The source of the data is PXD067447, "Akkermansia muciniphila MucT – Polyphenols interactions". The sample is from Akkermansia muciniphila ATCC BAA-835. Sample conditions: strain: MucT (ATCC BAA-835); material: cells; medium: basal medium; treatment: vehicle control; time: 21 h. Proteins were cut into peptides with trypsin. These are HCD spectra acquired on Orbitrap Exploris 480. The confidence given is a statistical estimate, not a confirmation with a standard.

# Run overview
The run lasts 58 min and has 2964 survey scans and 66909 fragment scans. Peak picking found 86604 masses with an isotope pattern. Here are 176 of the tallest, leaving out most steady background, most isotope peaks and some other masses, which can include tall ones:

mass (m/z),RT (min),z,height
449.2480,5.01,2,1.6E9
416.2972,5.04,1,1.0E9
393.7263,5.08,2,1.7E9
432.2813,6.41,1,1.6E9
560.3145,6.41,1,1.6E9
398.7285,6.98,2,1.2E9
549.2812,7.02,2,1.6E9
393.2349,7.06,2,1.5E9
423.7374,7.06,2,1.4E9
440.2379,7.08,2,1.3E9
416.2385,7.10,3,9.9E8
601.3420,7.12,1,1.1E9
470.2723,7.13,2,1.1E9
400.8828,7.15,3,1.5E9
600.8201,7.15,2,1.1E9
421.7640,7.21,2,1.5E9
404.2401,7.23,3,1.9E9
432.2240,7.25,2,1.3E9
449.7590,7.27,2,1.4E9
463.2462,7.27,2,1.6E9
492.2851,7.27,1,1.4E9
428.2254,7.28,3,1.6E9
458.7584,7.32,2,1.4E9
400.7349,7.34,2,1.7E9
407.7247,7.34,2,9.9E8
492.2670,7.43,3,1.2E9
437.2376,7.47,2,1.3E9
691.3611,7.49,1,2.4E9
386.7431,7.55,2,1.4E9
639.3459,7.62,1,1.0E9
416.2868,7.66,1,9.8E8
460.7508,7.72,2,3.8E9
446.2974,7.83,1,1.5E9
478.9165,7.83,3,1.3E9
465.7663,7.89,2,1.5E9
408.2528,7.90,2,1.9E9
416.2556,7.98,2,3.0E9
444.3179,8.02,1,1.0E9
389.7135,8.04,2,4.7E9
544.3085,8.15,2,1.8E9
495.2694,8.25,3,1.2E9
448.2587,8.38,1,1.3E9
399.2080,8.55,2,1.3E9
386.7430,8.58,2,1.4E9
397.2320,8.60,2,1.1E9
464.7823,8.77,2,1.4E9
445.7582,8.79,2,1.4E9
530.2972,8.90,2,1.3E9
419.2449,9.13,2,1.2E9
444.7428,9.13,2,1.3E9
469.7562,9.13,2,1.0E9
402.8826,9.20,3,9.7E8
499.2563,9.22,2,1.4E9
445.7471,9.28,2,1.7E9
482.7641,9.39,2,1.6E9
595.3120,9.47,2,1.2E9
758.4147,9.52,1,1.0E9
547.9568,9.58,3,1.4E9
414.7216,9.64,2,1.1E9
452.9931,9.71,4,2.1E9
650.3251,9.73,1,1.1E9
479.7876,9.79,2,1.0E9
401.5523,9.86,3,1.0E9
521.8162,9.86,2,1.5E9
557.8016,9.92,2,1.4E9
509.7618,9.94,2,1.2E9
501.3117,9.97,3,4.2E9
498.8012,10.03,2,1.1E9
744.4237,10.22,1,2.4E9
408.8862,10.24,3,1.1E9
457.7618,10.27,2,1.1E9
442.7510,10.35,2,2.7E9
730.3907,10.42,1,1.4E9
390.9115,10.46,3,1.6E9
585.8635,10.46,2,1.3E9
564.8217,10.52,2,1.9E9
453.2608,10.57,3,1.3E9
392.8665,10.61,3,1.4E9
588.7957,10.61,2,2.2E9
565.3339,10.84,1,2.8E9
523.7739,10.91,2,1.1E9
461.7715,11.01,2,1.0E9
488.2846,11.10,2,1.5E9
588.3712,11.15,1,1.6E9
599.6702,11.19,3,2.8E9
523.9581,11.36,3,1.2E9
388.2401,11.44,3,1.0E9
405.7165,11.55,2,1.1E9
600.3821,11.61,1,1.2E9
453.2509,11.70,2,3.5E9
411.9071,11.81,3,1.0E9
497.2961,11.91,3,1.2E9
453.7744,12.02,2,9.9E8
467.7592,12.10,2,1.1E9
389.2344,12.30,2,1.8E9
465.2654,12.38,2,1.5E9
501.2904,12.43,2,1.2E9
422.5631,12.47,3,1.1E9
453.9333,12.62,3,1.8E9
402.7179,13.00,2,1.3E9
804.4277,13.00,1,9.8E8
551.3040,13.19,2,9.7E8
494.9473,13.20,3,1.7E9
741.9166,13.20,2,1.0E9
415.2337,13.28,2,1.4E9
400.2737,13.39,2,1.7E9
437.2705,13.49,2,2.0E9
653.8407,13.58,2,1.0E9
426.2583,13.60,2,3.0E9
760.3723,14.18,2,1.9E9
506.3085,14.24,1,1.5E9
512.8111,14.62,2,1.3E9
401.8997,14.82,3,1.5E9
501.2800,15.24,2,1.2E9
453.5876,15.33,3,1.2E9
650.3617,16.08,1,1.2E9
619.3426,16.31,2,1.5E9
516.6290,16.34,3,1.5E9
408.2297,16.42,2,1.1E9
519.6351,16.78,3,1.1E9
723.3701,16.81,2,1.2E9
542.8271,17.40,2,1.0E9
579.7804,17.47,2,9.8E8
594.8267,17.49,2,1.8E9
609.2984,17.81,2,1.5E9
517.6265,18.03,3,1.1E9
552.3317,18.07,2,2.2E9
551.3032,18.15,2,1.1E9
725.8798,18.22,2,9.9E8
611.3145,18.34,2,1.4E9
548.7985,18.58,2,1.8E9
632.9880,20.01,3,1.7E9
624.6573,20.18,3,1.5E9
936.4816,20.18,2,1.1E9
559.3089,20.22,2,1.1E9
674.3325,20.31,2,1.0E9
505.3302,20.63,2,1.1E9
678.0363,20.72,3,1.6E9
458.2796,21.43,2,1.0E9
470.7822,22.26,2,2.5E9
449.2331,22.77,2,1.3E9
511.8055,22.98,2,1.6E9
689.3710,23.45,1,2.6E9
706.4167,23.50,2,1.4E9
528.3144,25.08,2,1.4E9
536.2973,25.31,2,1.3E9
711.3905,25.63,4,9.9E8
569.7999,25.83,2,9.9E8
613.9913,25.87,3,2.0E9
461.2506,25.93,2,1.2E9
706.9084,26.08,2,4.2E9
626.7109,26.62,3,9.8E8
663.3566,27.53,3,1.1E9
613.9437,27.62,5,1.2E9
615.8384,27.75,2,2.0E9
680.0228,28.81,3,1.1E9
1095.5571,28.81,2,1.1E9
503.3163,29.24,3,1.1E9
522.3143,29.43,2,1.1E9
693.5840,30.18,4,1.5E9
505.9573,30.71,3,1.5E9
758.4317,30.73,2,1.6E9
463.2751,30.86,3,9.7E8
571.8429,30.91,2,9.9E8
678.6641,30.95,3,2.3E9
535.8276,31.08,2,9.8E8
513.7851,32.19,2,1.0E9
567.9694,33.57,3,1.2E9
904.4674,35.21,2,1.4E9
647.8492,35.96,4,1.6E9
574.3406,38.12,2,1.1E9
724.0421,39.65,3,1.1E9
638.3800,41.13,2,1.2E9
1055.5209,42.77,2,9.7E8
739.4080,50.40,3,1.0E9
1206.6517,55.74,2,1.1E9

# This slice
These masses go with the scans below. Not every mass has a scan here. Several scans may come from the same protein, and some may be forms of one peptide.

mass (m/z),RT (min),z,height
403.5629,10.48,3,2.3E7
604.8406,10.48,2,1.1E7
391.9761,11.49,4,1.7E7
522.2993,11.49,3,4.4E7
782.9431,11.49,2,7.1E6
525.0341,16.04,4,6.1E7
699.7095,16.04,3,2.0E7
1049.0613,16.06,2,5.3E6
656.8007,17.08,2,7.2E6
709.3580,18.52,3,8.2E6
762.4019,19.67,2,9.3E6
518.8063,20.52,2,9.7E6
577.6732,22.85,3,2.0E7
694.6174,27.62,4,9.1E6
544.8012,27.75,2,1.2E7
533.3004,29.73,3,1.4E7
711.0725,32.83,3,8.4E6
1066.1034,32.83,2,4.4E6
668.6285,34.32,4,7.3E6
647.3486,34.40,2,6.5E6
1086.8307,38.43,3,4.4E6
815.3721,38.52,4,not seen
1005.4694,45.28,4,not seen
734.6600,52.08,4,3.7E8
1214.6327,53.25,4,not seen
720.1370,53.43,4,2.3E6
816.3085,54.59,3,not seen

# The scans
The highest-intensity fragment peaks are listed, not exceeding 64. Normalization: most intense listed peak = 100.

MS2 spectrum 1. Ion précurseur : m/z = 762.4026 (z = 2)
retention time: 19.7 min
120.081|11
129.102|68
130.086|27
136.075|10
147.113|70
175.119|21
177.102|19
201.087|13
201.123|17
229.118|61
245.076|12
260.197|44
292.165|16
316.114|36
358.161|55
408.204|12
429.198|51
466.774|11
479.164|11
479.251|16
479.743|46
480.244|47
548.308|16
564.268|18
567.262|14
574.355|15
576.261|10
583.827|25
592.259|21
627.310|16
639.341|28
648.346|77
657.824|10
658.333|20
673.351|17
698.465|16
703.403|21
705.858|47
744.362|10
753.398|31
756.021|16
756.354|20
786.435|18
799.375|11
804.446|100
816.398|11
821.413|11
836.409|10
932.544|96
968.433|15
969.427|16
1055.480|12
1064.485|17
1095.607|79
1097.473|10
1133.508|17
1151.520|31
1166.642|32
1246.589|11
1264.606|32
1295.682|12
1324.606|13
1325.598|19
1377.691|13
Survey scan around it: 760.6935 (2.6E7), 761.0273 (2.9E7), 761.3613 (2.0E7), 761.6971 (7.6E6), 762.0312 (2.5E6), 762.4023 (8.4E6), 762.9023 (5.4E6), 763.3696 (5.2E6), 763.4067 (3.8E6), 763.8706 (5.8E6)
Assignments:
- 147.11: y1 +K
- 260.20: y2 +I
- 574.36: y5 +NSL
- 703.40: y6 +E
- 804.45: y7 +T
- 932.54: y8 +K
- 466.77: y8 2+
- 1095.61: y9 +Y
- 548.31: y9 2+
- 1166.64: y10 +A
- 583.83: y10 2+
- 1295.68: y11 +E
- 648.35: y11 2+
- 705.86: y12 2+ +D
- 229.12: b2 +LD
- 358.16: b3 +E
- 429.20: b4 +A
- 592.26: b5 +Y
- 1064.49: b9
- 1151.52: b10 +S
- 576.26: b10 2+
- 1264.61: b11 +L
- 1377.69: b12 +I
- 129.10: y1-H2O
- 130.09: y1-NH3
- 786.44: y7-H2O
- 639.34: y11-H2O 2+
- 1133.51: b10-H2O
- 567.26: b10-H2O 2+
- 1246.59: b11-H2O
- 201.12: a2
- 564.27: a5
- 753.40: precursor-H2O 2+
- 201.09: internal EA
- 245.08: internal DE
- 292.17: internal YK
- 316.11: internal DEA
- 136.08: immonium Y
Suggested sequence: LDEAYKTENSLIK, probability 99%

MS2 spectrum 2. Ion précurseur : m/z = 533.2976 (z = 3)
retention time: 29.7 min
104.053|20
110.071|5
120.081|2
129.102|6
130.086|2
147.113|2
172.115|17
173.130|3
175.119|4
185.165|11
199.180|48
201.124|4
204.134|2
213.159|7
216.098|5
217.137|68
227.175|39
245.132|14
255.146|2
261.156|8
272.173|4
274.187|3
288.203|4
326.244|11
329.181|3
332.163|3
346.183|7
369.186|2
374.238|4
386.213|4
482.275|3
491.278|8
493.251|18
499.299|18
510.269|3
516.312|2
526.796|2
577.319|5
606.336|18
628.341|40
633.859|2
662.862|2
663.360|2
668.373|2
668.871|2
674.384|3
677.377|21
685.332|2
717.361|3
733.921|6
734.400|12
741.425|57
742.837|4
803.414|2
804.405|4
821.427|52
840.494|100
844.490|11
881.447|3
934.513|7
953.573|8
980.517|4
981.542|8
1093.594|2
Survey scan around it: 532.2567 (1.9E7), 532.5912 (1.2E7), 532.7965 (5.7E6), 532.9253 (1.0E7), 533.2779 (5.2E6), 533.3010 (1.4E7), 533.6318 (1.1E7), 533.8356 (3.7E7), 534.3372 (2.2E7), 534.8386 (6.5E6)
Assignments:
- 147.11: y1 +K
- 204.13: y2 +G
- 261.16: y3 +G
- 374.24: y4 +I
- 674.38: y7 +SNV
- 844.49: y9 +GI
- 981.54: y10 +H
- 491.28: y10 2+
- 526.80: y11 2+ +A
- 577.32: y12 2+ +T
- 633.86: y13 2+ +L
- 677.38: y14 2+ +S
- 733.92: y15 2+ +I
- 245.13: b2 +MI
- 332.16: b3 +S
- 129.10: y1-H2O
- 130.09: y1-NH3
- 329.18: y7-NH3 2+
- 482.28: y10-H2O 2+
- 668.37: y14-H2O 2+
- 217.14: a2
- 104.05: immonium M
- 110.07: immonium H
- 668.87: y14-H2O 2+ iso1
Suggested sequence: MISLTAHGISNVIGGK, probability 99%
Probable co-eluting peptide: IIVIEINPR/2 at m/z 533.84, with y1 175.12, b2 227.18, y2 272.17, b3 326.24, y3 386.21, y4 499.30, y5 628.34, y6 741.43, y7 840.49, y8 953.57

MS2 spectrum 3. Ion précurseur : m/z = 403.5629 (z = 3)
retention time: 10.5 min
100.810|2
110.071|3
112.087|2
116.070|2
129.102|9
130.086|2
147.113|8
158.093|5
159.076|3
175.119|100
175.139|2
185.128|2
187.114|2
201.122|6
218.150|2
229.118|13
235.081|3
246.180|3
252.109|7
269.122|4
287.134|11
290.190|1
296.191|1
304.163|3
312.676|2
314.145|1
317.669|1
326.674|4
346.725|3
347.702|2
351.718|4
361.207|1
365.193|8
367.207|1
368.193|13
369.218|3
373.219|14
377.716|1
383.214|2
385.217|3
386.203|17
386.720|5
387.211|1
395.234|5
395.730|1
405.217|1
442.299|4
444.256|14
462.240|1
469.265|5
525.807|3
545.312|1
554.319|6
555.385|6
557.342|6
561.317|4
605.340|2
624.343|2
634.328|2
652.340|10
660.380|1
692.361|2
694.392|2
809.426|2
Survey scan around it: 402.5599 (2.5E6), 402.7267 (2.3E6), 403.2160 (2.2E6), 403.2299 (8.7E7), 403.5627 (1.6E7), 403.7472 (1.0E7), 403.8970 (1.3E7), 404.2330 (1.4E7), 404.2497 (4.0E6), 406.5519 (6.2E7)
Assignments:
- 175.12: y1 +R
- 373.22: y3 +PT
- 187.11: y3 2+
- 444.26: y4 +A
- 557.34: y5 +L
- 694.39: y6 +H
- 347.70: y6 2+
- 809.43: y7 +D
- 405.22: y7 2+
- 469.27: y8 2+ +K
- 525.81: y9 2+ +L
- 554.32: y10 2+ +G
- 159.08: b2 +TG
- 652.34: b6
- 326.67: b6 2+
- 383.21: b7 2+ +L
- 158.09: y1-NH3
- 545.31: y10-H2O 2+
- 634.33: b6-H2O
- 317.67: b6-H2O 2+
- 624.34: a6
- 185.13: internal LA
- 110.07: immonium H
- 112.09: immonium R-NH3
Suggested sequence: TGLKDHLAPTR, probability 99%
Probable co-eluting peptide: NHLPVVK/2 at m/z 403.75, with y1 147.11, y2 246.18, b2 252.11, b3 365.19, y4 442.30, y5 555.39, b5 561.32, b6 660.38

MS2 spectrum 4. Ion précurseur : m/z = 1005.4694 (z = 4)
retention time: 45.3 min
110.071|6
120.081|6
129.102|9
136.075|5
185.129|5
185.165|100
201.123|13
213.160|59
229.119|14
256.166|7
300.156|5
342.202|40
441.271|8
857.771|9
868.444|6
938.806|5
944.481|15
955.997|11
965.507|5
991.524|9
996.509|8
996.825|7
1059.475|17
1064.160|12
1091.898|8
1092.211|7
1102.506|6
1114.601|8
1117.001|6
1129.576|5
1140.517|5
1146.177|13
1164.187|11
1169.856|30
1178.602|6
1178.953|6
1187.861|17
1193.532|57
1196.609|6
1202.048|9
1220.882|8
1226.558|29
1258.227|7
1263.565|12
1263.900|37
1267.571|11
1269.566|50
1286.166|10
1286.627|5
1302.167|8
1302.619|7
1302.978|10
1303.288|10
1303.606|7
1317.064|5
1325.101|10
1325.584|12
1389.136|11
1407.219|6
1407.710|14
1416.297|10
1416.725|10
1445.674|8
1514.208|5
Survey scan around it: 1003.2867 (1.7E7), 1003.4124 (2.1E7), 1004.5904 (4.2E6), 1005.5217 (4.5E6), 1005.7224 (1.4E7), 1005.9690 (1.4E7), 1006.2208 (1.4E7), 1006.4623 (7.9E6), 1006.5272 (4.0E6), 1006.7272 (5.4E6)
Assignments:
- 1059.48: y18 2+
- 1117.00: y19 2+ +D
- 1202.05: y21 2+ +GI
- 1267.57: y22 2+ +M
- 1325.10: y23 2+ +D
- 1389.14: y24 2+ +K
- 1445.67: y25 2+ +L
- 1514.21: y26 2+ +H
- 1064.16: y27 3+ +Y
- 1102.51: y28 3+ +D
- 1146.18: y29 3+ +M
- 1169.86: y30 3+ +A
- 1193.53: y31 3+ +A
- 1226.56: y32 3+ +V
- 1269.57: y33 3+ +E
- 1302.62: y34 3+ +V
- 213.16: b2 +LV
- 342.20: b3 +E
- 441.27: b4 +V
- 185.17: a2
- 201.12: internal VE-CO
- 229.12: internal VE
- 300.16: internal EVA
- 110.07: immonium H
- 120.08: immonium F
- 136.08: immonium Y
Suggested sequence: LVEVAAMDYHLKDMGIDMAGEFNRRLMSNFQSSEN, probability 90%

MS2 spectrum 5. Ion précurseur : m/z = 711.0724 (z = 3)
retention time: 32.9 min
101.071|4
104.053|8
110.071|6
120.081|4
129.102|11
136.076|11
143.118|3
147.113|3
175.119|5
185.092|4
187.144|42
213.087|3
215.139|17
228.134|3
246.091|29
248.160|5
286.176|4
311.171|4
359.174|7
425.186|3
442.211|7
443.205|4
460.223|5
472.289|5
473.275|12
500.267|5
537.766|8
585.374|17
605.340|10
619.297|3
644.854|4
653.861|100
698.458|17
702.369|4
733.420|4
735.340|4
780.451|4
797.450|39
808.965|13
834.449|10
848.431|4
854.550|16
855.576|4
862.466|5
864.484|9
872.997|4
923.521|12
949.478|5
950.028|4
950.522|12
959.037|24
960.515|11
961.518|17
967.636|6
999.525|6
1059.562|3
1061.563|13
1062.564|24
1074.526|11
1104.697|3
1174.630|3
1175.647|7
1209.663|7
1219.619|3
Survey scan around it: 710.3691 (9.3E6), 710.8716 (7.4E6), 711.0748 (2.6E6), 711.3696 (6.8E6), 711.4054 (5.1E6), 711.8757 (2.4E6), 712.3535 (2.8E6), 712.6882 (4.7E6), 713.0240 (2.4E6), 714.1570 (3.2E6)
Assignments:
- 175.12: y1 +R
- 698.46: y6
- 854.55: y8 +GV
- 967.64: y9 +I
- 1104.70: y10 +H
- 780.45: y14 2+
- 808.97: y15 2+ +G
- 873.00: y16 2+ +Q
- 923.52: y17 2+ +T
- 959.04: y18 2+ +A
- 215.14: b2 +TI
- 286.18: b3 +A
- 864.48: y16-NH3 2+
- 950.03: y18-H2O 2+
- 950.52: y18-NH3 2+
- 187.14: a2
- 101.07: immonium Q
- 110.07: immonium H
Suggested sequence: TIATQGNLNNHIGVPLSILR, probability 95%
Probable co-eluting peptide: MNITYPDLPISR/2 at m/z 710.37, with b2 246.09, b3 359.17, b4 460.22, y4 472.29, y5 585.37, y7 797.45, y8 960.52, y9 1061.56

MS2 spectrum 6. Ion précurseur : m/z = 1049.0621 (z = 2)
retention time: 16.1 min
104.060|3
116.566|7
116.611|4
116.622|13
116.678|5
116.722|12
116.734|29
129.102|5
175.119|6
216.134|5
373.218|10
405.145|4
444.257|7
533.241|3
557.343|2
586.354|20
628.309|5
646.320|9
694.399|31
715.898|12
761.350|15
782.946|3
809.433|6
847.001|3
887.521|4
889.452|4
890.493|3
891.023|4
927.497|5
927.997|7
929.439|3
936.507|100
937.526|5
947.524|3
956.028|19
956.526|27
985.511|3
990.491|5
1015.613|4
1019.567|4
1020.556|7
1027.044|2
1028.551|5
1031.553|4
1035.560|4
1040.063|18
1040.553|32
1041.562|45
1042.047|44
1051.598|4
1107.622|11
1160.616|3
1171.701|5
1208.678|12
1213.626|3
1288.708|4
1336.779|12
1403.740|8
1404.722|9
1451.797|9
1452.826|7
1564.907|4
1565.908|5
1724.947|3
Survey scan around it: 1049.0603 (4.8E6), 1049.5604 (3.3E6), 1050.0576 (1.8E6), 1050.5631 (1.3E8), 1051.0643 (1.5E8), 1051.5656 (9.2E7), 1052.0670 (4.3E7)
Against scan 3, this peptide measures about 888.44 Da heavier. Shared peaks include that scan's y1, y3, y4, y5, y6 and y7.
Assignments:
- 175.12: y1 +R
- 373.22: y3 +PT
- 444.26: y4 +A
- 557.34: y5 +L
- 694.40: y6 +H
- 809.43: y7 +D
- 937.53: y8 +K
- 1107.62: y10 +GL
- 1208.68: y11 +T
- 1336.78: y12 +K
- 1451.80: y13 +D
- 1564.91: y14 +L
- 782.95: y14 2+
- 847.00: y15 2+ +K
- 890.49: y16 2+ +S
- 956.03: y17 2+ +M
- 405.15: b4
- 533.24: b5 +K
- 646.32: b6 +L
- 761.35: b7 +D
- 889.45: b8 +K
- 990.49: b9 +T
- 1160.62: b11 +GL
- 1288.71: b12 +K
- 1403.74: b13 +D
- 947.52: y17-NH3 2+
- 628.31: b6-H2O
- 1040.06: precursor-H2O 2+
- 1040.55: precursor-NH3 2+
- 956.53: y17 2+ iso1
- 1565.91: y14 iso1
Suggested sequence: ADMSKLDKTGLKDHLAPTR, probability 99%

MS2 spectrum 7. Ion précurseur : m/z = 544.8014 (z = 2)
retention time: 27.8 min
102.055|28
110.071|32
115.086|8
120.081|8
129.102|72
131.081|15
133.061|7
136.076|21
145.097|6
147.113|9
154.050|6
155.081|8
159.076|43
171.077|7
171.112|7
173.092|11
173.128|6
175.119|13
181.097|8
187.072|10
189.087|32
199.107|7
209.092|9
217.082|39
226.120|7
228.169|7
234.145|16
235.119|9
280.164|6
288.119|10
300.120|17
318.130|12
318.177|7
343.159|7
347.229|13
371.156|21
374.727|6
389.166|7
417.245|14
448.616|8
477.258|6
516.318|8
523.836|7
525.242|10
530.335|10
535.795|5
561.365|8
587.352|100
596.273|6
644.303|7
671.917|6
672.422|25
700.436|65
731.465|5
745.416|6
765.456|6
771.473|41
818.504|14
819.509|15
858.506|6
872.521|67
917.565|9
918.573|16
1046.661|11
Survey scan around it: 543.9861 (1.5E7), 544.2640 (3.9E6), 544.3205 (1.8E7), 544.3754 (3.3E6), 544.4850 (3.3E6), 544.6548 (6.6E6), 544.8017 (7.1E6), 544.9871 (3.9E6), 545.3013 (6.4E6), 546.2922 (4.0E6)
Assignments:
- 175.12: y1 +R
- 417.25: y3 +IE
- 530.34: y4 +L
- 587.35: y5 +G
- 700.44: y6 +L
- 771.47: y7 +A
- 872.52: y8 +T
- 217.08: b2 +SE
- 318.13: b3 +T
- 389.17: b4 +A
- 300.12: b3-H2O
- 371.16: b4-H2O
- 189.09: a2
- 535.80: precursor-H2O 2+
- 145.10: internal TA-CO
- 155.08: internal TA-H2O
- 171.11: internal LG
- 173.09: internal TA
- 102.06: immonium E
Suggested sequence: SETALGLIER, probability 99%
Probable co-eluting peptide: TGEPTVKVSGLTILSK/3 at m/z 543.99, with y1 147.11, b2 159.08, y2 234.15, b3 288.12, y3 347.23, y5 561.37, y7 731.47, y8 818.50, y9 917.57

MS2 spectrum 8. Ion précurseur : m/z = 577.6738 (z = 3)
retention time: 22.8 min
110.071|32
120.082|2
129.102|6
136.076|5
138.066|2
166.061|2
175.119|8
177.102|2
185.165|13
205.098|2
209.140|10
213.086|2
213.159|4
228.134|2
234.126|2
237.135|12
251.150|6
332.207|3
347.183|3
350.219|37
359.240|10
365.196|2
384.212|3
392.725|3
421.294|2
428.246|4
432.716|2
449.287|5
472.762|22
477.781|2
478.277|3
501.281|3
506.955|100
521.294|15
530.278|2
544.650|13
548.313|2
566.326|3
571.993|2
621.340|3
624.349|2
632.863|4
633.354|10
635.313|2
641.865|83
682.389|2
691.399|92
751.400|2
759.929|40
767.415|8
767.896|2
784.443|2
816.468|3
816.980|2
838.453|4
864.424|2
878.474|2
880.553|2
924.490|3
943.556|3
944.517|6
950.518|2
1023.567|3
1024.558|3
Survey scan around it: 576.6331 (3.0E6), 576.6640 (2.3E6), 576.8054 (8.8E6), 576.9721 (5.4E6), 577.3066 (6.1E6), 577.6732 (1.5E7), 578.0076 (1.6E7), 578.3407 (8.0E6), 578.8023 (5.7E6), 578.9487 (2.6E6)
Assignments:
- 175.12: y1 +R
- 359.24: y3 +IA
- 784.44: y7
- 392.73: y7 2+
- 428.25: y8 2+ +A
- 477.78: y9 2+ +V
- 521.29: y10 2+ +S
- 641.87: y12 2+ +QL
- 691.40: y13 2+ +V
- 759.93: y14 2+ +H
- 506.96: y14 3+
- 816.47: y15 2+ +L
- 544.65: y15 3+
- 213.16: b2 +VL
- 350.22: b3 +H
- 449.29: b4 +V
- 767.42: y7-NH3
- 384.21: y7-NH3 2+
- 838.45: y8-NH3
- 1023.57: y10-H2O
- 1024.56: y10-NH3
- 632.86: y12-H2O 2+
- 633.35: y12-NH3 2+
- 682.39: y13-H2O 2+
- 332.21: b3-H2O
- 185.17: a2
- 421.29: a4
- 571.99: precursor-NH3 3+
- 209.14: internal HV-CO
- 228.13: internal VQ
- 237.14: internal HV
- 251.15: internal LH
- 365.20: internal HVQ
- 478.28: internal LHVQ
- 110.07: immonium H
Suggested sequence: VLHVQLSVAPGRDIAR, probability 99%

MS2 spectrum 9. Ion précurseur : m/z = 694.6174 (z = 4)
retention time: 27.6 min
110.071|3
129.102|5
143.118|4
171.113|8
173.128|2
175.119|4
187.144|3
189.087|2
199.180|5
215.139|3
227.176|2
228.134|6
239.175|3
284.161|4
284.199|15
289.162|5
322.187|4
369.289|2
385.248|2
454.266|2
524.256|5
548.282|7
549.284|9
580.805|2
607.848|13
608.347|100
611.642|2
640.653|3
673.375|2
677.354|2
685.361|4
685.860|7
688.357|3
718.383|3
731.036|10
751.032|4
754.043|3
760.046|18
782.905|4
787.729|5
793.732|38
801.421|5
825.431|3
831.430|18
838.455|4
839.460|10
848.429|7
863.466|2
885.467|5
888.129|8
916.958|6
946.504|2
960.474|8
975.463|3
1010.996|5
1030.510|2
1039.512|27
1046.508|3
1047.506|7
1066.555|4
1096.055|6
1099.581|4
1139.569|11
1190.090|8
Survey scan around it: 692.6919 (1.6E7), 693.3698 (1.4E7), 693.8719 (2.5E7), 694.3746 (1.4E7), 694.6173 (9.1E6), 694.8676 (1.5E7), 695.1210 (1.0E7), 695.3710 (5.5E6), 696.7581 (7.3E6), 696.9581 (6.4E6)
Assignments:
- 718.38: y12 2+
- 782.91: y13 2+ +E
- 848.43: y14 2+ +M
- 916.96: y15 2+ +H
- 611.64: y15 3+
- 960.47: y16 2+ +S
- 640.65: y16 3+
- 1011.00: y17 2+ +T
- 1039.51: y18 2+ +G
- 1096.06: y19 2+ +I
- 731.04: y19 3+
- 1139.57: y20 2+ +S
- 760.05: y20 3+
- 1190.09: y21 2+ +T
- 793.73: y21 3+
- 831.43: y22 3+ +I
- 888.13: y24 3+ +GI
- 171.11: b2 +IG
- 284.20: b3 +I
- 129.10: y1-H2O
- 1030.51: y18-H2O 2+
- 143.12: a2
- 187.14: internal IT-CO
- 189.09: internal TS
- 199.18: internal II-CO
- 215.14: internal IT
- 227.18: internal II
- 228.13: internal NI
- 385.25: internal GIIT
- 110.07: immonium H
Suggested sequence: IGIITSIGTSHMEYLGSRENIAREK, probability 99%

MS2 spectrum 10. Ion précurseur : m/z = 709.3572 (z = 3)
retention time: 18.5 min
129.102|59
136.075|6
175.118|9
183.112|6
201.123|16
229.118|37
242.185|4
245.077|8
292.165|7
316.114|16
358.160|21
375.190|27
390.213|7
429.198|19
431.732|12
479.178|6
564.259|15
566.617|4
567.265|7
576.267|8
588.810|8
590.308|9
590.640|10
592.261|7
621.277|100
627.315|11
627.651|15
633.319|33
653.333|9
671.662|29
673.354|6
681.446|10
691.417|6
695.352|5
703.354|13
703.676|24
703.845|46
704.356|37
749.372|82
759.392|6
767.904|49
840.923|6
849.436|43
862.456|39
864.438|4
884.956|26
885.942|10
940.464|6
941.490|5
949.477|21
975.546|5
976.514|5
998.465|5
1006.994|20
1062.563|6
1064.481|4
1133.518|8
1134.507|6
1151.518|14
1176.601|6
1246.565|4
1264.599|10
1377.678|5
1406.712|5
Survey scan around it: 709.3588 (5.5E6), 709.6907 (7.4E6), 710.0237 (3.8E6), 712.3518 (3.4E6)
Relative to scan 1, the neutral mass is about 602.26 Da heavier. Recurring here: scan 1's b3, b4, b5, b9, b10, b10 2+, b11 and b12. Moved by the same mass, divided by the ion's charge: that scan's y1 to 749.37 (y6 here), y2 to 862.46 (y7 here), y5 to 1176.60 (y10 here), y7 to 1406.71 (y12 here), y8 2+ to 767.90 (y13 2+ here).
Assignments:
- 175.12: y1 +R
- 390.21: y3 +QS
- 564.26: y4 +C[Propionamide]
- 621.28: y5 +G
- 749.37: y6 +K
- 375.19: y6 2+
- 862.46: y7 +I
- 431.73: y7 2+
- 975.55: y8 +L
- 1062.56: y9 +S
- 1176.60: y10 +N
- 588.81: y10 2+
- 653.33: y11 2+ +E
- 1406.71: y12 +T
- 767.90: y13 2+ +K
- 849.44: y14 2+ +Y
- 884.96: y15 2+ +A
- 590.31: y15 3+
- 949.48: y16 2+ +E
- 633.32: y16 3+
- 1006.99: y17 2+ +D
- 671.66: y17 3+
- 229.12: b2 +LD
- 358.16: b3 +E
- 429.20: b4 +A
- 592.26: b5 +Y
- 1064.48: b9
- 1151.52: b10 +S
- 576.27: b10 2+
- 1264.60: b11 +L
- 1377.68: b12 +I
- 695.35: y12-NH3 2+
- 759.39: y13-NH3 2+
- 840.92: y14-NH3 2+
- 940.46: y16-H2O 2+
- 998.47: y17-NH3 2+
- 1133.52: b10-H2O
- 1134.51: b10-NH3
- 567.27: b10-H2O 2+
- 201.12: a2
- 703.35: precursor-H2O 3+
- 703.68: precursor-NH3 3+
- 242.19: internal IK
- 245.08: internal DE
- 292.17: internal YK
- 316.11: internal DEA
- 479.18: internal DEAY
- 136.08: immonium Y
- 590.64: y15 3+ iso1
Suggested sequence: LDEAYKTENSLIKGC[Propionamide]QSR, probability 90%

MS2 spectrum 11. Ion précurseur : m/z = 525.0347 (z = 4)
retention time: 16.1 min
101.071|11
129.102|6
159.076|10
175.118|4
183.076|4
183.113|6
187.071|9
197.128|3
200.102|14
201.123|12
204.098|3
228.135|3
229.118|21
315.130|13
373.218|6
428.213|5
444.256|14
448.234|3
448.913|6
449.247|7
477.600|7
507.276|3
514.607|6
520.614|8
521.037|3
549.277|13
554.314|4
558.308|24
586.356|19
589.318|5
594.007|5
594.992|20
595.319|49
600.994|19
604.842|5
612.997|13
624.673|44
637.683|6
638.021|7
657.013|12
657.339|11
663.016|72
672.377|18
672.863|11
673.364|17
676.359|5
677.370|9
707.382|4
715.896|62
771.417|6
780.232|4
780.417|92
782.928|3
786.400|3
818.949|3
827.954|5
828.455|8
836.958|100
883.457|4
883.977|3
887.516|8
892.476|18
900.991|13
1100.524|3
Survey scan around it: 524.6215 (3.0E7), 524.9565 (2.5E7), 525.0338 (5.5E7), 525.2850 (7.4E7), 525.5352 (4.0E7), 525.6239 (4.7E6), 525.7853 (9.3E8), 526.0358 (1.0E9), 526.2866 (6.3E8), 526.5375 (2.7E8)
The same neutral mass as scan 6, at another charge and at about the same time. Recurring here: that scan's y1, y3 and y4.
Assignments:
- 175.12: y1 +R
- 373.22: y3 +PT
- 444.26: y4 +A
- 554.31: y10 2+
- 604.84: y11 2+ +T
- 594.01: y16 3+
- 637.68: y17 3+ +M
- 507.28: y18 4+ +D
- 187.07: b2 +AD
- 677.37: y6-NH3
- 159.08: a2
- 638.02: y17 3+ iso1
Suggested sequence: ADMSKLDKTGLKDHLAPTR, probability 90%

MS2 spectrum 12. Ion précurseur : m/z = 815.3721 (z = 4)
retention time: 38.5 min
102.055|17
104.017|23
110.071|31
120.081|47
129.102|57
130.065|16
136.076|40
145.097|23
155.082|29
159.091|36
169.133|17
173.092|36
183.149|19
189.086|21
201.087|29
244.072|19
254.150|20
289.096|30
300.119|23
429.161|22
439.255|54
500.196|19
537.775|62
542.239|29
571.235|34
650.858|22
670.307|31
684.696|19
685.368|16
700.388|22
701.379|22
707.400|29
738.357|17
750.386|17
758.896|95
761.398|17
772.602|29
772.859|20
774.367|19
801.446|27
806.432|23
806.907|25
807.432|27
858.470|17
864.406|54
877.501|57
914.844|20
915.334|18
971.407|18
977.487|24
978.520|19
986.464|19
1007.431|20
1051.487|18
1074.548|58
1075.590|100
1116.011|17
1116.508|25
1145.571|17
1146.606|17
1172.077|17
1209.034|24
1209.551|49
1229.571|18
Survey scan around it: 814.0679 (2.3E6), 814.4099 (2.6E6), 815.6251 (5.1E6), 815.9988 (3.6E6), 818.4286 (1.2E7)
Assignments:
- 761.40: y6
- 864.41: y7 +C
- 977.49: y8 +L
- 1074.55: y9 +P
- 537.78: y9 2+
- 1145.57: y10 +A
- 1051.49: y19 2+
- 1116.01: y20 2+ +E
- 1209.03: y21 2+ +W
- 173.09: b2 +AT
- 129.10: y1-H2O
- 155.08: b2-H2O
- 145.10: a2
- 300.12: internal PSD
- 429.16: internal PSDE
- 500.20: internal PSDEA
- 571.24: internal PSDEAA
- 102.06: immonium E
- 110.07: immonium H
- 159.09: immonium W
- 1116.51: y20 2+ iso1
Suggested sequence: ATPSDEAAVWEMGMNHSGELAPLCEMTRPK, probability 90%

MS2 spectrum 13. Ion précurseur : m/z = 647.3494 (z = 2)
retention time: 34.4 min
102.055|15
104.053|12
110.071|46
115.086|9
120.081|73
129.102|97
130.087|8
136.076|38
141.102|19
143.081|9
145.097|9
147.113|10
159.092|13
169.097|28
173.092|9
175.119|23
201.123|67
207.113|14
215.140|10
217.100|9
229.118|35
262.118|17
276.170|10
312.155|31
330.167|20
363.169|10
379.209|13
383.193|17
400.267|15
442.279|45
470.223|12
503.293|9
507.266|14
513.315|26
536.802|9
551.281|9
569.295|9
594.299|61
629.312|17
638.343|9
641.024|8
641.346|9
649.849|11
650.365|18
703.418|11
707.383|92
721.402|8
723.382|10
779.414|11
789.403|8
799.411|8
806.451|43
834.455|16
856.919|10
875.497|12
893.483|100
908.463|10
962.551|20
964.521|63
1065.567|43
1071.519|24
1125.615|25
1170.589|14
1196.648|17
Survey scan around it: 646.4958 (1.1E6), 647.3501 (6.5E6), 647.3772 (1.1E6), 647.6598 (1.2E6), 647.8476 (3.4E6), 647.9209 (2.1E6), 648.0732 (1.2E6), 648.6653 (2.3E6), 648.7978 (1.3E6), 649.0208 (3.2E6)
Assignments:
- 175.12: y1 +R
- 379.21: y3 +GF
- 507.27: y4 +Q
- 594.30: y5 +S
- 707.38: y6 +L
- 806.45: y7 +V
- 893.48: y8 +S
- 964.52: y9 +A
- 1065.57: y10 +T
- 229.12: b2 +DL
- 330.17: b3 +T
- 312.16: b3-H2O
- 383.19: b4-H2O
- 470.22: b5-H2O
- 569.30: b6-H2O
- 201.12: a2
- 638.34: precursor-H2O 2+
- 145.10: internal TA-CO
- 173.09: internal TA
- 215.14: internal LT
- 120.08: immonium F
Suggested sequence: DLTASVLSQGFR, probability 90%

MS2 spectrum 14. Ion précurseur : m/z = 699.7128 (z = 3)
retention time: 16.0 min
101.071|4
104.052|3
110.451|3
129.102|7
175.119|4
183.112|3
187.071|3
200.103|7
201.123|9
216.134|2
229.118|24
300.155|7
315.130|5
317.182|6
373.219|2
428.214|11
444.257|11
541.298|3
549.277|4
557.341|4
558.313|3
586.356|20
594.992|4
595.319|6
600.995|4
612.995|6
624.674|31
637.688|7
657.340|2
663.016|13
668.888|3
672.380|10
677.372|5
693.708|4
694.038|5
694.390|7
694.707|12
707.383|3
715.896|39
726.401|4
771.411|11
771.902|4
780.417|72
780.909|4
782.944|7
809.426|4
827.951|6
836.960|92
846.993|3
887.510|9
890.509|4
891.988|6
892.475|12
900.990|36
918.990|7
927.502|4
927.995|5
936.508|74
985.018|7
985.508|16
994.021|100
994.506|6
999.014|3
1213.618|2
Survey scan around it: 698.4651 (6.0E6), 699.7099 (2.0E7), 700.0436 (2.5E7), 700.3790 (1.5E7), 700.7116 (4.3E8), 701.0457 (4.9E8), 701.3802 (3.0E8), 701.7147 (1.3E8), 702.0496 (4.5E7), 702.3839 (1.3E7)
The same neutral mass as scan 11, at another charge and at about the same time. The peaks in common include scan 11's b2, y1, y3, y4 and y17 3+.
Assignments:
- 175.12: y1 +R
- 373.22: y3 +PT
- 444.26: y4 +A
- 557.34: y5 +L
- 809.43: y7 +DH
- 668.89: y12 2+
- 726.40: y13 2+ +D
- 782.94: y14 2+ +L
- 846.99: y15 2+ +K
- 890.51: y16 2+ +S
- 637.69: y17 3+ +M
- 187.07: b2 +AD
- 677.37: y6-NH3
- 693.71: precursor-H2O 3+
- 694.04: precursor-NH3 3+
- 104.05: immonium M
Suggested sequence: ADMSKLDKTGLKDHLAPTR, probability 90%
Probable co-eluting peptide: IDAQLESGDRKPIKTWSR/3 at m/z 700.71, with b2 229.12, b3 300.16, b4 428.21, b5 541.30, y4 549.28, y7 887.51, b11 1213.62

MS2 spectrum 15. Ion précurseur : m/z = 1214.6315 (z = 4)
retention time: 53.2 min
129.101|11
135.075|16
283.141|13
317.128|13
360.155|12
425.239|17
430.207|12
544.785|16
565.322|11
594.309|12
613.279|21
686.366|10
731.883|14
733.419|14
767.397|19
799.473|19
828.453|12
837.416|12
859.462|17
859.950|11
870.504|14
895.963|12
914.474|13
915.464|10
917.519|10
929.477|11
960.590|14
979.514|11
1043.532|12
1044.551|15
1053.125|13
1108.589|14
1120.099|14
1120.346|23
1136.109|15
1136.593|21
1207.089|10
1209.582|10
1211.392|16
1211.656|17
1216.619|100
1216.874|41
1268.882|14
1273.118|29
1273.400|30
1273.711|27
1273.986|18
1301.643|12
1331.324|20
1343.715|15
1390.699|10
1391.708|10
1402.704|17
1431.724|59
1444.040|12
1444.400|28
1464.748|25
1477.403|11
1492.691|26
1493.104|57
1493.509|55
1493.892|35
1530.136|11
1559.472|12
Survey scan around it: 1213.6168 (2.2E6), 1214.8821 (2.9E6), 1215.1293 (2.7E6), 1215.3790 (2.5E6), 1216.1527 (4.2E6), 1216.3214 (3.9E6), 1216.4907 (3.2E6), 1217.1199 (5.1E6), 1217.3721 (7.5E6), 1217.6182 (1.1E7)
Assignments: none made
Suggested sequence: no confident match

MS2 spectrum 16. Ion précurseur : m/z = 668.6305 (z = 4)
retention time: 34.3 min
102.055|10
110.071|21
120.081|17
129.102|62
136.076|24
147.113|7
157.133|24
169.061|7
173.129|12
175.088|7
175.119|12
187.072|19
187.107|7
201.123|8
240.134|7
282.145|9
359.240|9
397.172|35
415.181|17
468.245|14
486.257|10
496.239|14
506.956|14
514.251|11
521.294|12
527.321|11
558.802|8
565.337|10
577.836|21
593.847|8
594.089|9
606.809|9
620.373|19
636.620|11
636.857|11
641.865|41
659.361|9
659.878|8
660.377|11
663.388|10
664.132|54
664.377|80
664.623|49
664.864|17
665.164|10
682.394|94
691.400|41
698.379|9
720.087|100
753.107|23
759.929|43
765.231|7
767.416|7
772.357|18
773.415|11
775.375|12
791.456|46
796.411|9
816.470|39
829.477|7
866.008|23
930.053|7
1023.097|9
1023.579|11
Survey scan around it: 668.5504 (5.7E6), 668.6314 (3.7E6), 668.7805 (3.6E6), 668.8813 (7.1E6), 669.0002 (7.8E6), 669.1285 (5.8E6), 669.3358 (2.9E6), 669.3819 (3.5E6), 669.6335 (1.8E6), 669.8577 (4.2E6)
Relative to scan 8, the neutral mass is about 940.49 Da heavier. The peaks in common include that scan's y1, y3, y10 2+, y12 2+, y13 2+, y14 2+, y14 3+ and y15 2+.
Assignments:
- 175.12: y1 +R
- 359.24: y3 +IA
- 521.29: y10 2+
- 577.84: y11 2+ +L
- 641.87: y12 2+ +Q
- 691.40: y13 2+ +V
- 759.93: y14 2+ +H
- 506.96: y14 3+
- 816.47: y15 2+ +L
- 866.01: y16 2+ +V
- 930.05: y17 2+ +K
- 620.37: y17 3+
- 663.39: y18 3+ +E
- 682.39: y19 3+ +G
- 720.09: y20 3+ +L
- 753.11: y21 3+ +V
- 791.46: y22 3+ +D
- 187.07: b2 +EG
- 415.18: b4 +LD
- 514.25: b5 +V
- 767.42: y7-NH3
- 1023.58: y10-H2O
- 169.06: b2-H2O
- 282.15: b3-H2O
- 397.17: b4-H2O
- 496.24: b5-H2O
- 636.86: b12-H2O 2+
- 102.06: a1
- 486.26: a5
- 664.13: precursor-H2O 4+
- 664.38: precursor-NH3 4+
- 173.13: internal LS-CO
- 187.11: internal SV
- 201.12: internal LS
- 110.07: immonium H
- 664.62: precursor-NH3 4+ iso1
Suggested sequence: EGLDVLGEKVLHVQLSVAPGRDIAR, probability 99%

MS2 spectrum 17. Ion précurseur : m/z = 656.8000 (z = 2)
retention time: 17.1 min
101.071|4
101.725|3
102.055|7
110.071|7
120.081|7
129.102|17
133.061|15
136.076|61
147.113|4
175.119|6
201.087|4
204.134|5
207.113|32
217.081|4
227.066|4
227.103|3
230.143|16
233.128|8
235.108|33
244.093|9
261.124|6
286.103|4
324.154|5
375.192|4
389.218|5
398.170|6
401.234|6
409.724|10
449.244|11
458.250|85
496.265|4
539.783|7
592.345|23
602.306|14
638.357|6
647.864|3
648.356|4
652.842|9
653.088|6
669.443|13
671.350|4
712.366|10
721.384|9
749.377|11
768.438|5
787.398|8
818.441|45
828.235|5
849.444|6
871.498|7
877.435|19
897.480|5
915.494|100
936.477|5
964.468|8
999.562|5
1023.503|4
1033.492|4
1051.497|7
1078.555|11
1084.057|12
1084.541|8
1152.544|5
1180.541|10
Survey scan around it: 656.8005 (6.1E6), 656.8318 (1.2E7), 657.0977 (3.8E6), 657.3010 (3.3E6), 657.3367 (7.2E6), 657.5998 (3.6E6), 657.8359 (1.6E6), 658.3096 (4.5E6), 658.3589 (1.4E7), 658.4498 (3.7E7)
Assignments:
- 133.06: y1 +N
- 401.23: b3 +RLM
- 602.31: b5 +SN
- 749.38: b6 +F
- 375.19: b6 2+
- 877.44: b7 +Q
- 964.47: b8 +S
- 1051.50: b9 +S
- 1180.54: b10 +E
- 244.09: y2-H2O
- 1033.49: b9-H2O
- 849.44: a7
- 936.48: a8
- 1023.50: a9
- 1152.54: a10
- 101.07: immonium Q
- 102.06: immonium E
- 120.08: immonium F
Suggested sequence: RLMSNFQSSEN, probability 90%
Probable co-eluting peptide: AYYPPEPYKGK/2 at m/z 656.83, with y1 147.11, y2 204.13, b2 235.11, b3 398.17, y5 592.35, y6 721.38, y7 818.44, y8 915.49, y9 1078.56

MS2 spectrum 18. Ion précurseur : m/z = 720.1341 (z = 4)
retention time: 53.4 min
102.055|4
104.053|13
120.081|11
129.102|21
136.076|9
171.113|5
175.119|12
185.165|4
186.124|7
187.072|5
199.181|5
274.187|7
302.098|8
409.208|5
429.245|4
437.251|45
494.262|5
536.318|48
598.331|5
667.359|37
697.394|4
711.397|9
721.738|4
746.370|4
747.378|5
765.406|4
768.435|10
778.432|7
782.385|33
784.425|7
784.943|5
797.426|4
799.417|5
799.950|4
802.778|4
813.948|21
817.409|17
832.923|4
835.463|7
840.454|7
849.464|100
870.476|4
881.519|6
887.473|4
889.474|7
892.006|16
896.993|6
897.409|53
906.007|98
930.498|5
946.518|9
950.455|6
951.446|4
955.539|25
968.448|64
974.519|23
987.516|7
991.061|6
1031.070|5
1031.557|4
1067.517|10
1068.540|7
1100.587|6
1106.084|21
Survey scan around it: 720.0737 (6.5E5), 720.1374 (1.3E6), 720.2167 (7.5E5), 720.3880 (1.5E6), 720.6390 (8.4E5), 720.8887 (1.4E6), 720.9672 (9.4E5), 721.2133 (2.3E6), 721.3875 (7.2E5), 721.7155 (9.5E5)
Assignments:
- 175.12: y1 +R
- 274.19: y2 +V
- 437.25: y3 +Y
- 536.32: y4 +V
- 667.36: y5 +M
- 782.39: y6 +D
- 897.41: y7 +D
- 968.45: y8 +A
- 1067.52: y9 +V
- 832.92: y15 2+
- 889.47: y16 2+ +I
- 974.52: y18 2+ +GL
- 1031.07: y19 2+ +L
- 711.40: y20 3+ +A
- 429.25: b5
- 746.37: b8 +SET
- 817.41: b9 +A
- 409.21: b9 2+
- 930.50: b10 +L
- 987.52: b11 +G
- 494.26: b11 2+
- 1100.59: b12 +L
- 778.43: b16 2+
- 813.95: b17 2+ +A
- 849.46: b18 2+ +A
- 906.01: b19 2+ +L
- 955.54: b20 2+ +V
- 991.06: b21 2+ +A
- 1106.08: b23 2+ +DD
- 950.46: y8-H2O
- 598.33: b13-H2O 2+
- 840.45: b18-H2O 2+
- 896.99: b19-H2O 2+
- 946.52: b20-H2O 2+
- 171.11: internal LG
- 186.12: internal GK
- 187.07: internal AD
- 302.10: internal ADD
- 102.06: immonium E
- 104.05: immonium M
- 136.08: immonium Y
Suggested sequence: SGVGKSETALGLIERGAALVADDMVYVR, probability 99%

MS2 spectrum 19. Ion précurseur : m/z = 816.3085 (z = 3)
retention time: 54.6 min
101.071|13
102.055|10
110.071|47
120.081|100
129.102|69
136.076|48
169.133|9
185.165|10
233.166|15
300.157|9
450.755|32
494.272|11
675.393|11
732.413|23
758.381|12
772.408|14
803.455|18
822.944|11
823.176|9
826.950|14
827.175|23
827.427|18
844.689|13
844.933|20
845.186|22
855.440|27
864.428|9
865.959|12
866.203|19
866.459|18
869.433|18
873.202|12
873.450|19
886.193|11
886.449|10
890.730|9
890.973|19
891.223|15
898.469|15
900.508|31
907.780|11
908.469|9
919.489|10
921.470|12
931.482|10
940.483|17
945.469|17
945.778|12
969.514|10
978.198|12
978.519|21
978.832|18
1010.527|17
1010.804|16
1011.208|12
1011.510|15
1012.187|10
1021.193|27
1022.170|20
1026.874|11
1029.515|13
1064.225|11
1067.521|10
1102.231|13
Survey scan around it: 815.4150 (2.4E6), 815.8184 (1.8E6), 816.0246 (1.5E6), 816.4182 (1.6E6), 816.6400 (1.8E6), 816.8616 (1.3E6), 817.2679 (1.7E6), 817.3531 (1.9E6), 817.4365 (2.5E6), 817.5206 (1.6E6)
Assignments: none made
Suggested sequence: no reliable match

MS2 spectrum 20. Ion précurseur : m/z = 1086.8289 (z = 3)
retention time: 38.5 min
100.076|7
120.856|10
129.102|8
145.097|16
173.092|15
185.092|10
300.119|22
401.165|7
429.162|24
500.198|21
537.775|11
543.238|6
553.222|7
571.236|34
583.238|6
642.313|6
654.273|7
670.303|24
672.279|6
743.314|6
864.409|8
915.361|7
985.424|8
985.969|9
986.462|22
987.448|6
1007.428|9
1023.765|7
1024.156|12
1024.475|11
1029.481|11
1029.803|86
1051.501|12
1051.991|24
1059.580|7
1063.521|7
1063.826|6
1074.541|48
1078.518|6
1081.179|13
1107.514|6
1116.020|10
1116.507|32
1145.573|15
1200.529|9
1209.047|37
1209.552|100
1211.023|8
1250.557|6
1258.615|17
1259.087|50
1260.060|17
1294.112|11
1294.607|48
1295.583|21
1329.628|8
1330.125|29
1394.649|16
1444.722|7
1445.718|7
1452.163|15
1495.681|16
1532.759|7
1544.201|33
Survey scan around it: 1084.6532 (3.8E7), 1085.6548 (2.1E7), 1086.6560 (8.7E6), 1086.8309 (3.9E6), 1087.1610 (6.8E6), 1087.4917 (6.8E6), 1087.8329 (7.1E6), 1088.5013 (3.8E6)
The same neutral mass as scan 12, in a different charge state and at about the same time. The peaks in common include that scan's b2, y7, y9, y9 2+, y10, y19 2+, y20 2+ and y21 2+.
Assignments:
- 864.41: y7
- 1074.54: y9 +PL
- 537.78: y9 2+
- 1145.57: y10 +A
- 1444.72: y13 +GEL
- 985.97: y18 2+
- 1051.50: y19 2+ +M
- 1116.02: y20 2+ +E
- 1209.05: y21 2+ +W
- 1294.11: y23 2+ +AV
- 1329.63: y24 2+ +A
- 173.09: b2 +AT
- 672.28: b7
- 743.31: b8 +A
- 129.10: y1-H2O
- 1107.51: y20-NH3 2+
- 1200.53: y21-NH3 2+
- 583.24: b6-H2O
- 654.27: b7-H2O
- 145.10: a2
- 300.12: internal PSD
- 401.17: internal TPSD
- 429.16: internal PSDE
- 500.20: internal PSDEA
- 571.24: internal PSDEAA
- 1209.55: y21 2+ iso1
- 1445.72: y13 iso1
Suggested sequence: ATPSDEAAVWEMGMNHSGELAPLCEMTRPK, probability 90%

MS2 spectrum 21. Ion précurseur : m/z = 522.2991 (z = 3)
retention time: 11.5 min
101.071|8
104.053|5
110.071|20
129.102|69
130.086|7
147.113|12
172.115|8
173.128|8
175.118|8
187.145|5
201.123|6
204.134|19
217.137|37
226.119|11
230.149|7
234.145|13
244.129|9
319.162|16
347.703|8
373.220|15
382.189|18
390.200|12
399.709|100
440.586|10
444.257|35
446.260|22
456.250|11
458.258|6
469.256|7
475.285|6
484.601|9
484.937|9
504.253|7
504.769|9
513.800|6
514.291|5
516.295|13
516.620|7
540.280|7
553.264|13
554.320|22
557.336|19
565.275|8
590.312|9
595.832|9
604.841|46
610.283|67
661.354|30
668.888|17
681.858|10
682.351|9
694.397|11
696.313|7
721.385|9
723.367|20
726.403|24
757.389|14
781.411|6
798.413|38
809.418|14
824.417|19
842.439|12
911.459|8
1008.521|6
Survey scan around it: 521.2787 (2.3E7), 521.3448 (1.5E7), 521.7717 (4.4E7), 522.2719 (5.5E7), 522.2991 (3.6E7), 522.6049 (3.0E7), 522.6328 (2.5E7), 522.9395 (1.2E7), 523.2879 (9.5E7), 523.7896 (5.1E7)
Relative to scan 3, the neutral mass is about 356.21 Da heavier. Shared peaks include that scan's y3, y4, y5, y6, y6 2+, y7, y8 2+ and y10 2+. Moved by the same mass, divided by the ion's charge: scan 3's b6 2+ to 504.77 (b9 2+ here).
Assignments:
- 175.12: y1 +R
- 373.22: y3 +PT
- 444.26: y4 +A
- 557.34: y5 +L
- 694.40: y6 +H
- 347.70: y6 2+
- 809.42: y7 +D
- 469.26: y8 2+ +K
- 554.32: y10 2+ +GL
- 604.84: y11 2+ +T
- 668.89: y12 2+ +K
- 446.26: y12 3+
- 726.40: y13 2+ +D
- 484.60: y13 3+
- 458.26: b4
- 504.77: b9 2+
- 595.83: y11-H2O 2+
- 201.12: a2
- 516.30: precursor-H2O 3+
- 516.62: precursor-NH3 3+
- 110.07: immonium H
- 484.94: y13 3+ iso1
Suggested sequence: LDKTGLKDHLAPTR, probability 99%
Probable co-eluting peptide: TKQQAPSTIGYADGK/3 at m/z 522.27, with y1 147.11, y2 204.13, b2 230.15, y3 319.16, y4 390.20, y5 553.26, y6 610.28, y7 723.37, y8 824.42, b8 842.44

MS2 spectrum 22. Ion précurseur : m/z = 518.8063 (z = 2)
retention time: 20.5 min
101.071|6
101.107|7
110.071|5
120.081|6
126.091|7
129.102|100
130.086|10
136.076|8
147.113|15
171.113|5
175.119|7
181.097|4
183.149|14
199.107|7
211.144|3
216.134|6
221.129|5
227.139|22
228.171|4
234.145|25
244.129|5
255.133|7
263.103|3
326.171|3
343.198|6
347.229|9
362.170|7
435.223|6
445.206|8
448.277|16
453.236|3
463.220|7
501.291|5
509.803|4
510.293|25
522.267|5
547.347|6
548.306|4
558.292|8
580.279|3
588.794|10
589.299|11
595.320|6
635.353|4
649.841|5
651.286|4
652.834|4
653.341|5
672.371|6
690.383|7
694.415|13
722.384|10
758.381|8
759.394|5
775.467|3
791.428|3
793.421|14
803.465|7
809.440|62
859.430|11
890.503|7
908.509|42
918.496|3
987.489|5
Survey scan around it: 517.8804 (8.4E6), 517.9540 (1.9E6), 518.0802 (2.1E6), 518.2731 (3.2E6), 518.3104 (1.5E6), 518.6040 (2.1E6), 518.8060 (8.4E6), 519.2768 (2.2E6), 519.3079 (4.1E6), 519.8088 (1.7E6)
Assignments:
- 147.11: y1 +K
- 234.15: y2 +S
- 347.23: y3 +L
- 448.28: y4 +T
- 547.35: y5 +V
- 694.42: y6 +F
- 809.44: y7 +D
- 908.51: y8 +V
- 228.17: b2 +KV
- 343.20: b3 +D
- 690.38: b6 +FVT
- 803.47: b7 +L
- 890.50: b8 +S
- 129.10: y1-H2O
- 130.09: y1-NH3
- 216.13: y2-H2O
- 791.43: y7-H2O
- 211.14: b2-NH3
- 326.17: b3-NH3
- 672.37: b6-H2O
- 101.11: a1
- 775.47: a7
- 509.80: precursor-H2O 2+
- 510.29: precursor-NH3 2+
- 263.10: internal DF
- 362.17: internal VDF
- 463.22: internal DFVT
- 120.08: immonium F
Suggested sequence: KVDFVTLSK, probability 99%

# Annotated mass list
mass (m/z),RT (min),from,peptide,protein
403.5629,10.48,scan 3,TGLKDHLAPTR,Fe-S metabolism associated SufE (B2UML5)
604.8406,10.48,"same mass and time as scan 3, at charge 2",TGLKDHLAPTR,Fe-S metabolism associated SufE (B2UML5)
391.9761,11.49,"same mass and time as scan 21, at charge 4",LDKTGLKDHLAPTR,Fe-S metabolism associated SufE (B2UML5)
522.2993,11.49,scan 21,LDKTGLKDHLAPTR,Fe-S metabolism associated SufE (B2UML5)
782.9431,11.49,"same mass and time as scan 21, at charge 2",LDKTGLKDHLAPTR,Fe-S metabolism associated SufE (B2UML5)
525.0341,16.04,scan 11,ADMSKLDKTGLKDHLAPTR,Fe-S metabolism associated SufE (B2UML5)
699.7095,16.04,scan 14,ADMSKLDKTGLKDHLAPTR,Fe-S metabolism associated SufE (B2UML5)
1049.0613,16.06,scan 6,ADMSKLDKTGLKDHLAPTR,Fe-S metabolism associated SufE (B2UML5)
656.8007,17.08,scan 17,RLMSNFQSSEN,hprK
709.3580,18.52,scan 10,LDEAYKTENSLIKGC[Propionamide]QSR,Fe-S metabolism associated SufE (B2UML5)
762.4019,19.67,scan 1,LDEAYKTENSLIK,Fe-S metabolism associated SufE (B2UML5)
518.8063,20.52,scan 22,KVDFVTLSK,hprK
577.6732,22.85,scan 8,VLHVQLSVAPGRDIAR,hprK
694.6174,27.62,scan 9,IGIITSIGTSHMEYLGSRENIAREK,murF
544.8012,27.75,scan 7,SETALGLIER,hprK
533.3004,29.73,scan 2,MISLTAHGISNVIGGK,murF
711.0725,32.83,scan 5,TIATQGNLNNHIGVPLSILR,murF
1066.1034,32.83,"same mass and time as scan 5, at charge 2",TIATQGNLNNHIGVPLSILR,murF
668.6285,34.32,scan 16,EGLDVLGEKVLHVQLSVAPGRDIAR,hprK
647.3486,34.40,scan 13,DLTASVLSQGFR,murF
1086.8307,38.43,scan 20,ATPSDEAAVWEMGMNHSGELAPLCEMTRPK,murF
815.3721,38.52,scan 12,ATPSDEAAVWEMGMNHSGELAPLCEMTRPK,murF
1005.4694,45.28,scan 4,LVEVAAMDYHLKDMGIDMAGEFNRRLMSNFQSSEN,hprK
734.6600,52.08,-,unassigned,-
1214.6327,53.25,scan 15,unassigned,-
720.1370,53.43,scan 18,SGVGKSETALGLIERGAALVADDMVYVR,hprK
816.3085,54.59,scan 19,unassigned,-

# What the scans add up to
- Scans 1, 3, 6, 10, 11, 14 and 21: 5 peptides of Fe-S metabolism associated SufE (Amuc_1753, B2UML5). These scans cover residues 37-54 and 99-117 of its 139 residues.
- Scans 2, 5, 9, 12, 13 and 20: 5 peptides of UDP-N-acetylmuramoyl-tripeptide--D-alanyl-D-alanine ligase (murF, B2UPL4). These scans cover residues 1-16 and 121-207 of its 457 residues.
- Scans 4, 7, 8, 16, 17, 18 and 22: 7 peptides of HPr kinase/phosphorylase (hprK, B2UMM0). These scans cover residues 9-17, 168-195 and 261-320 of its 320 residues.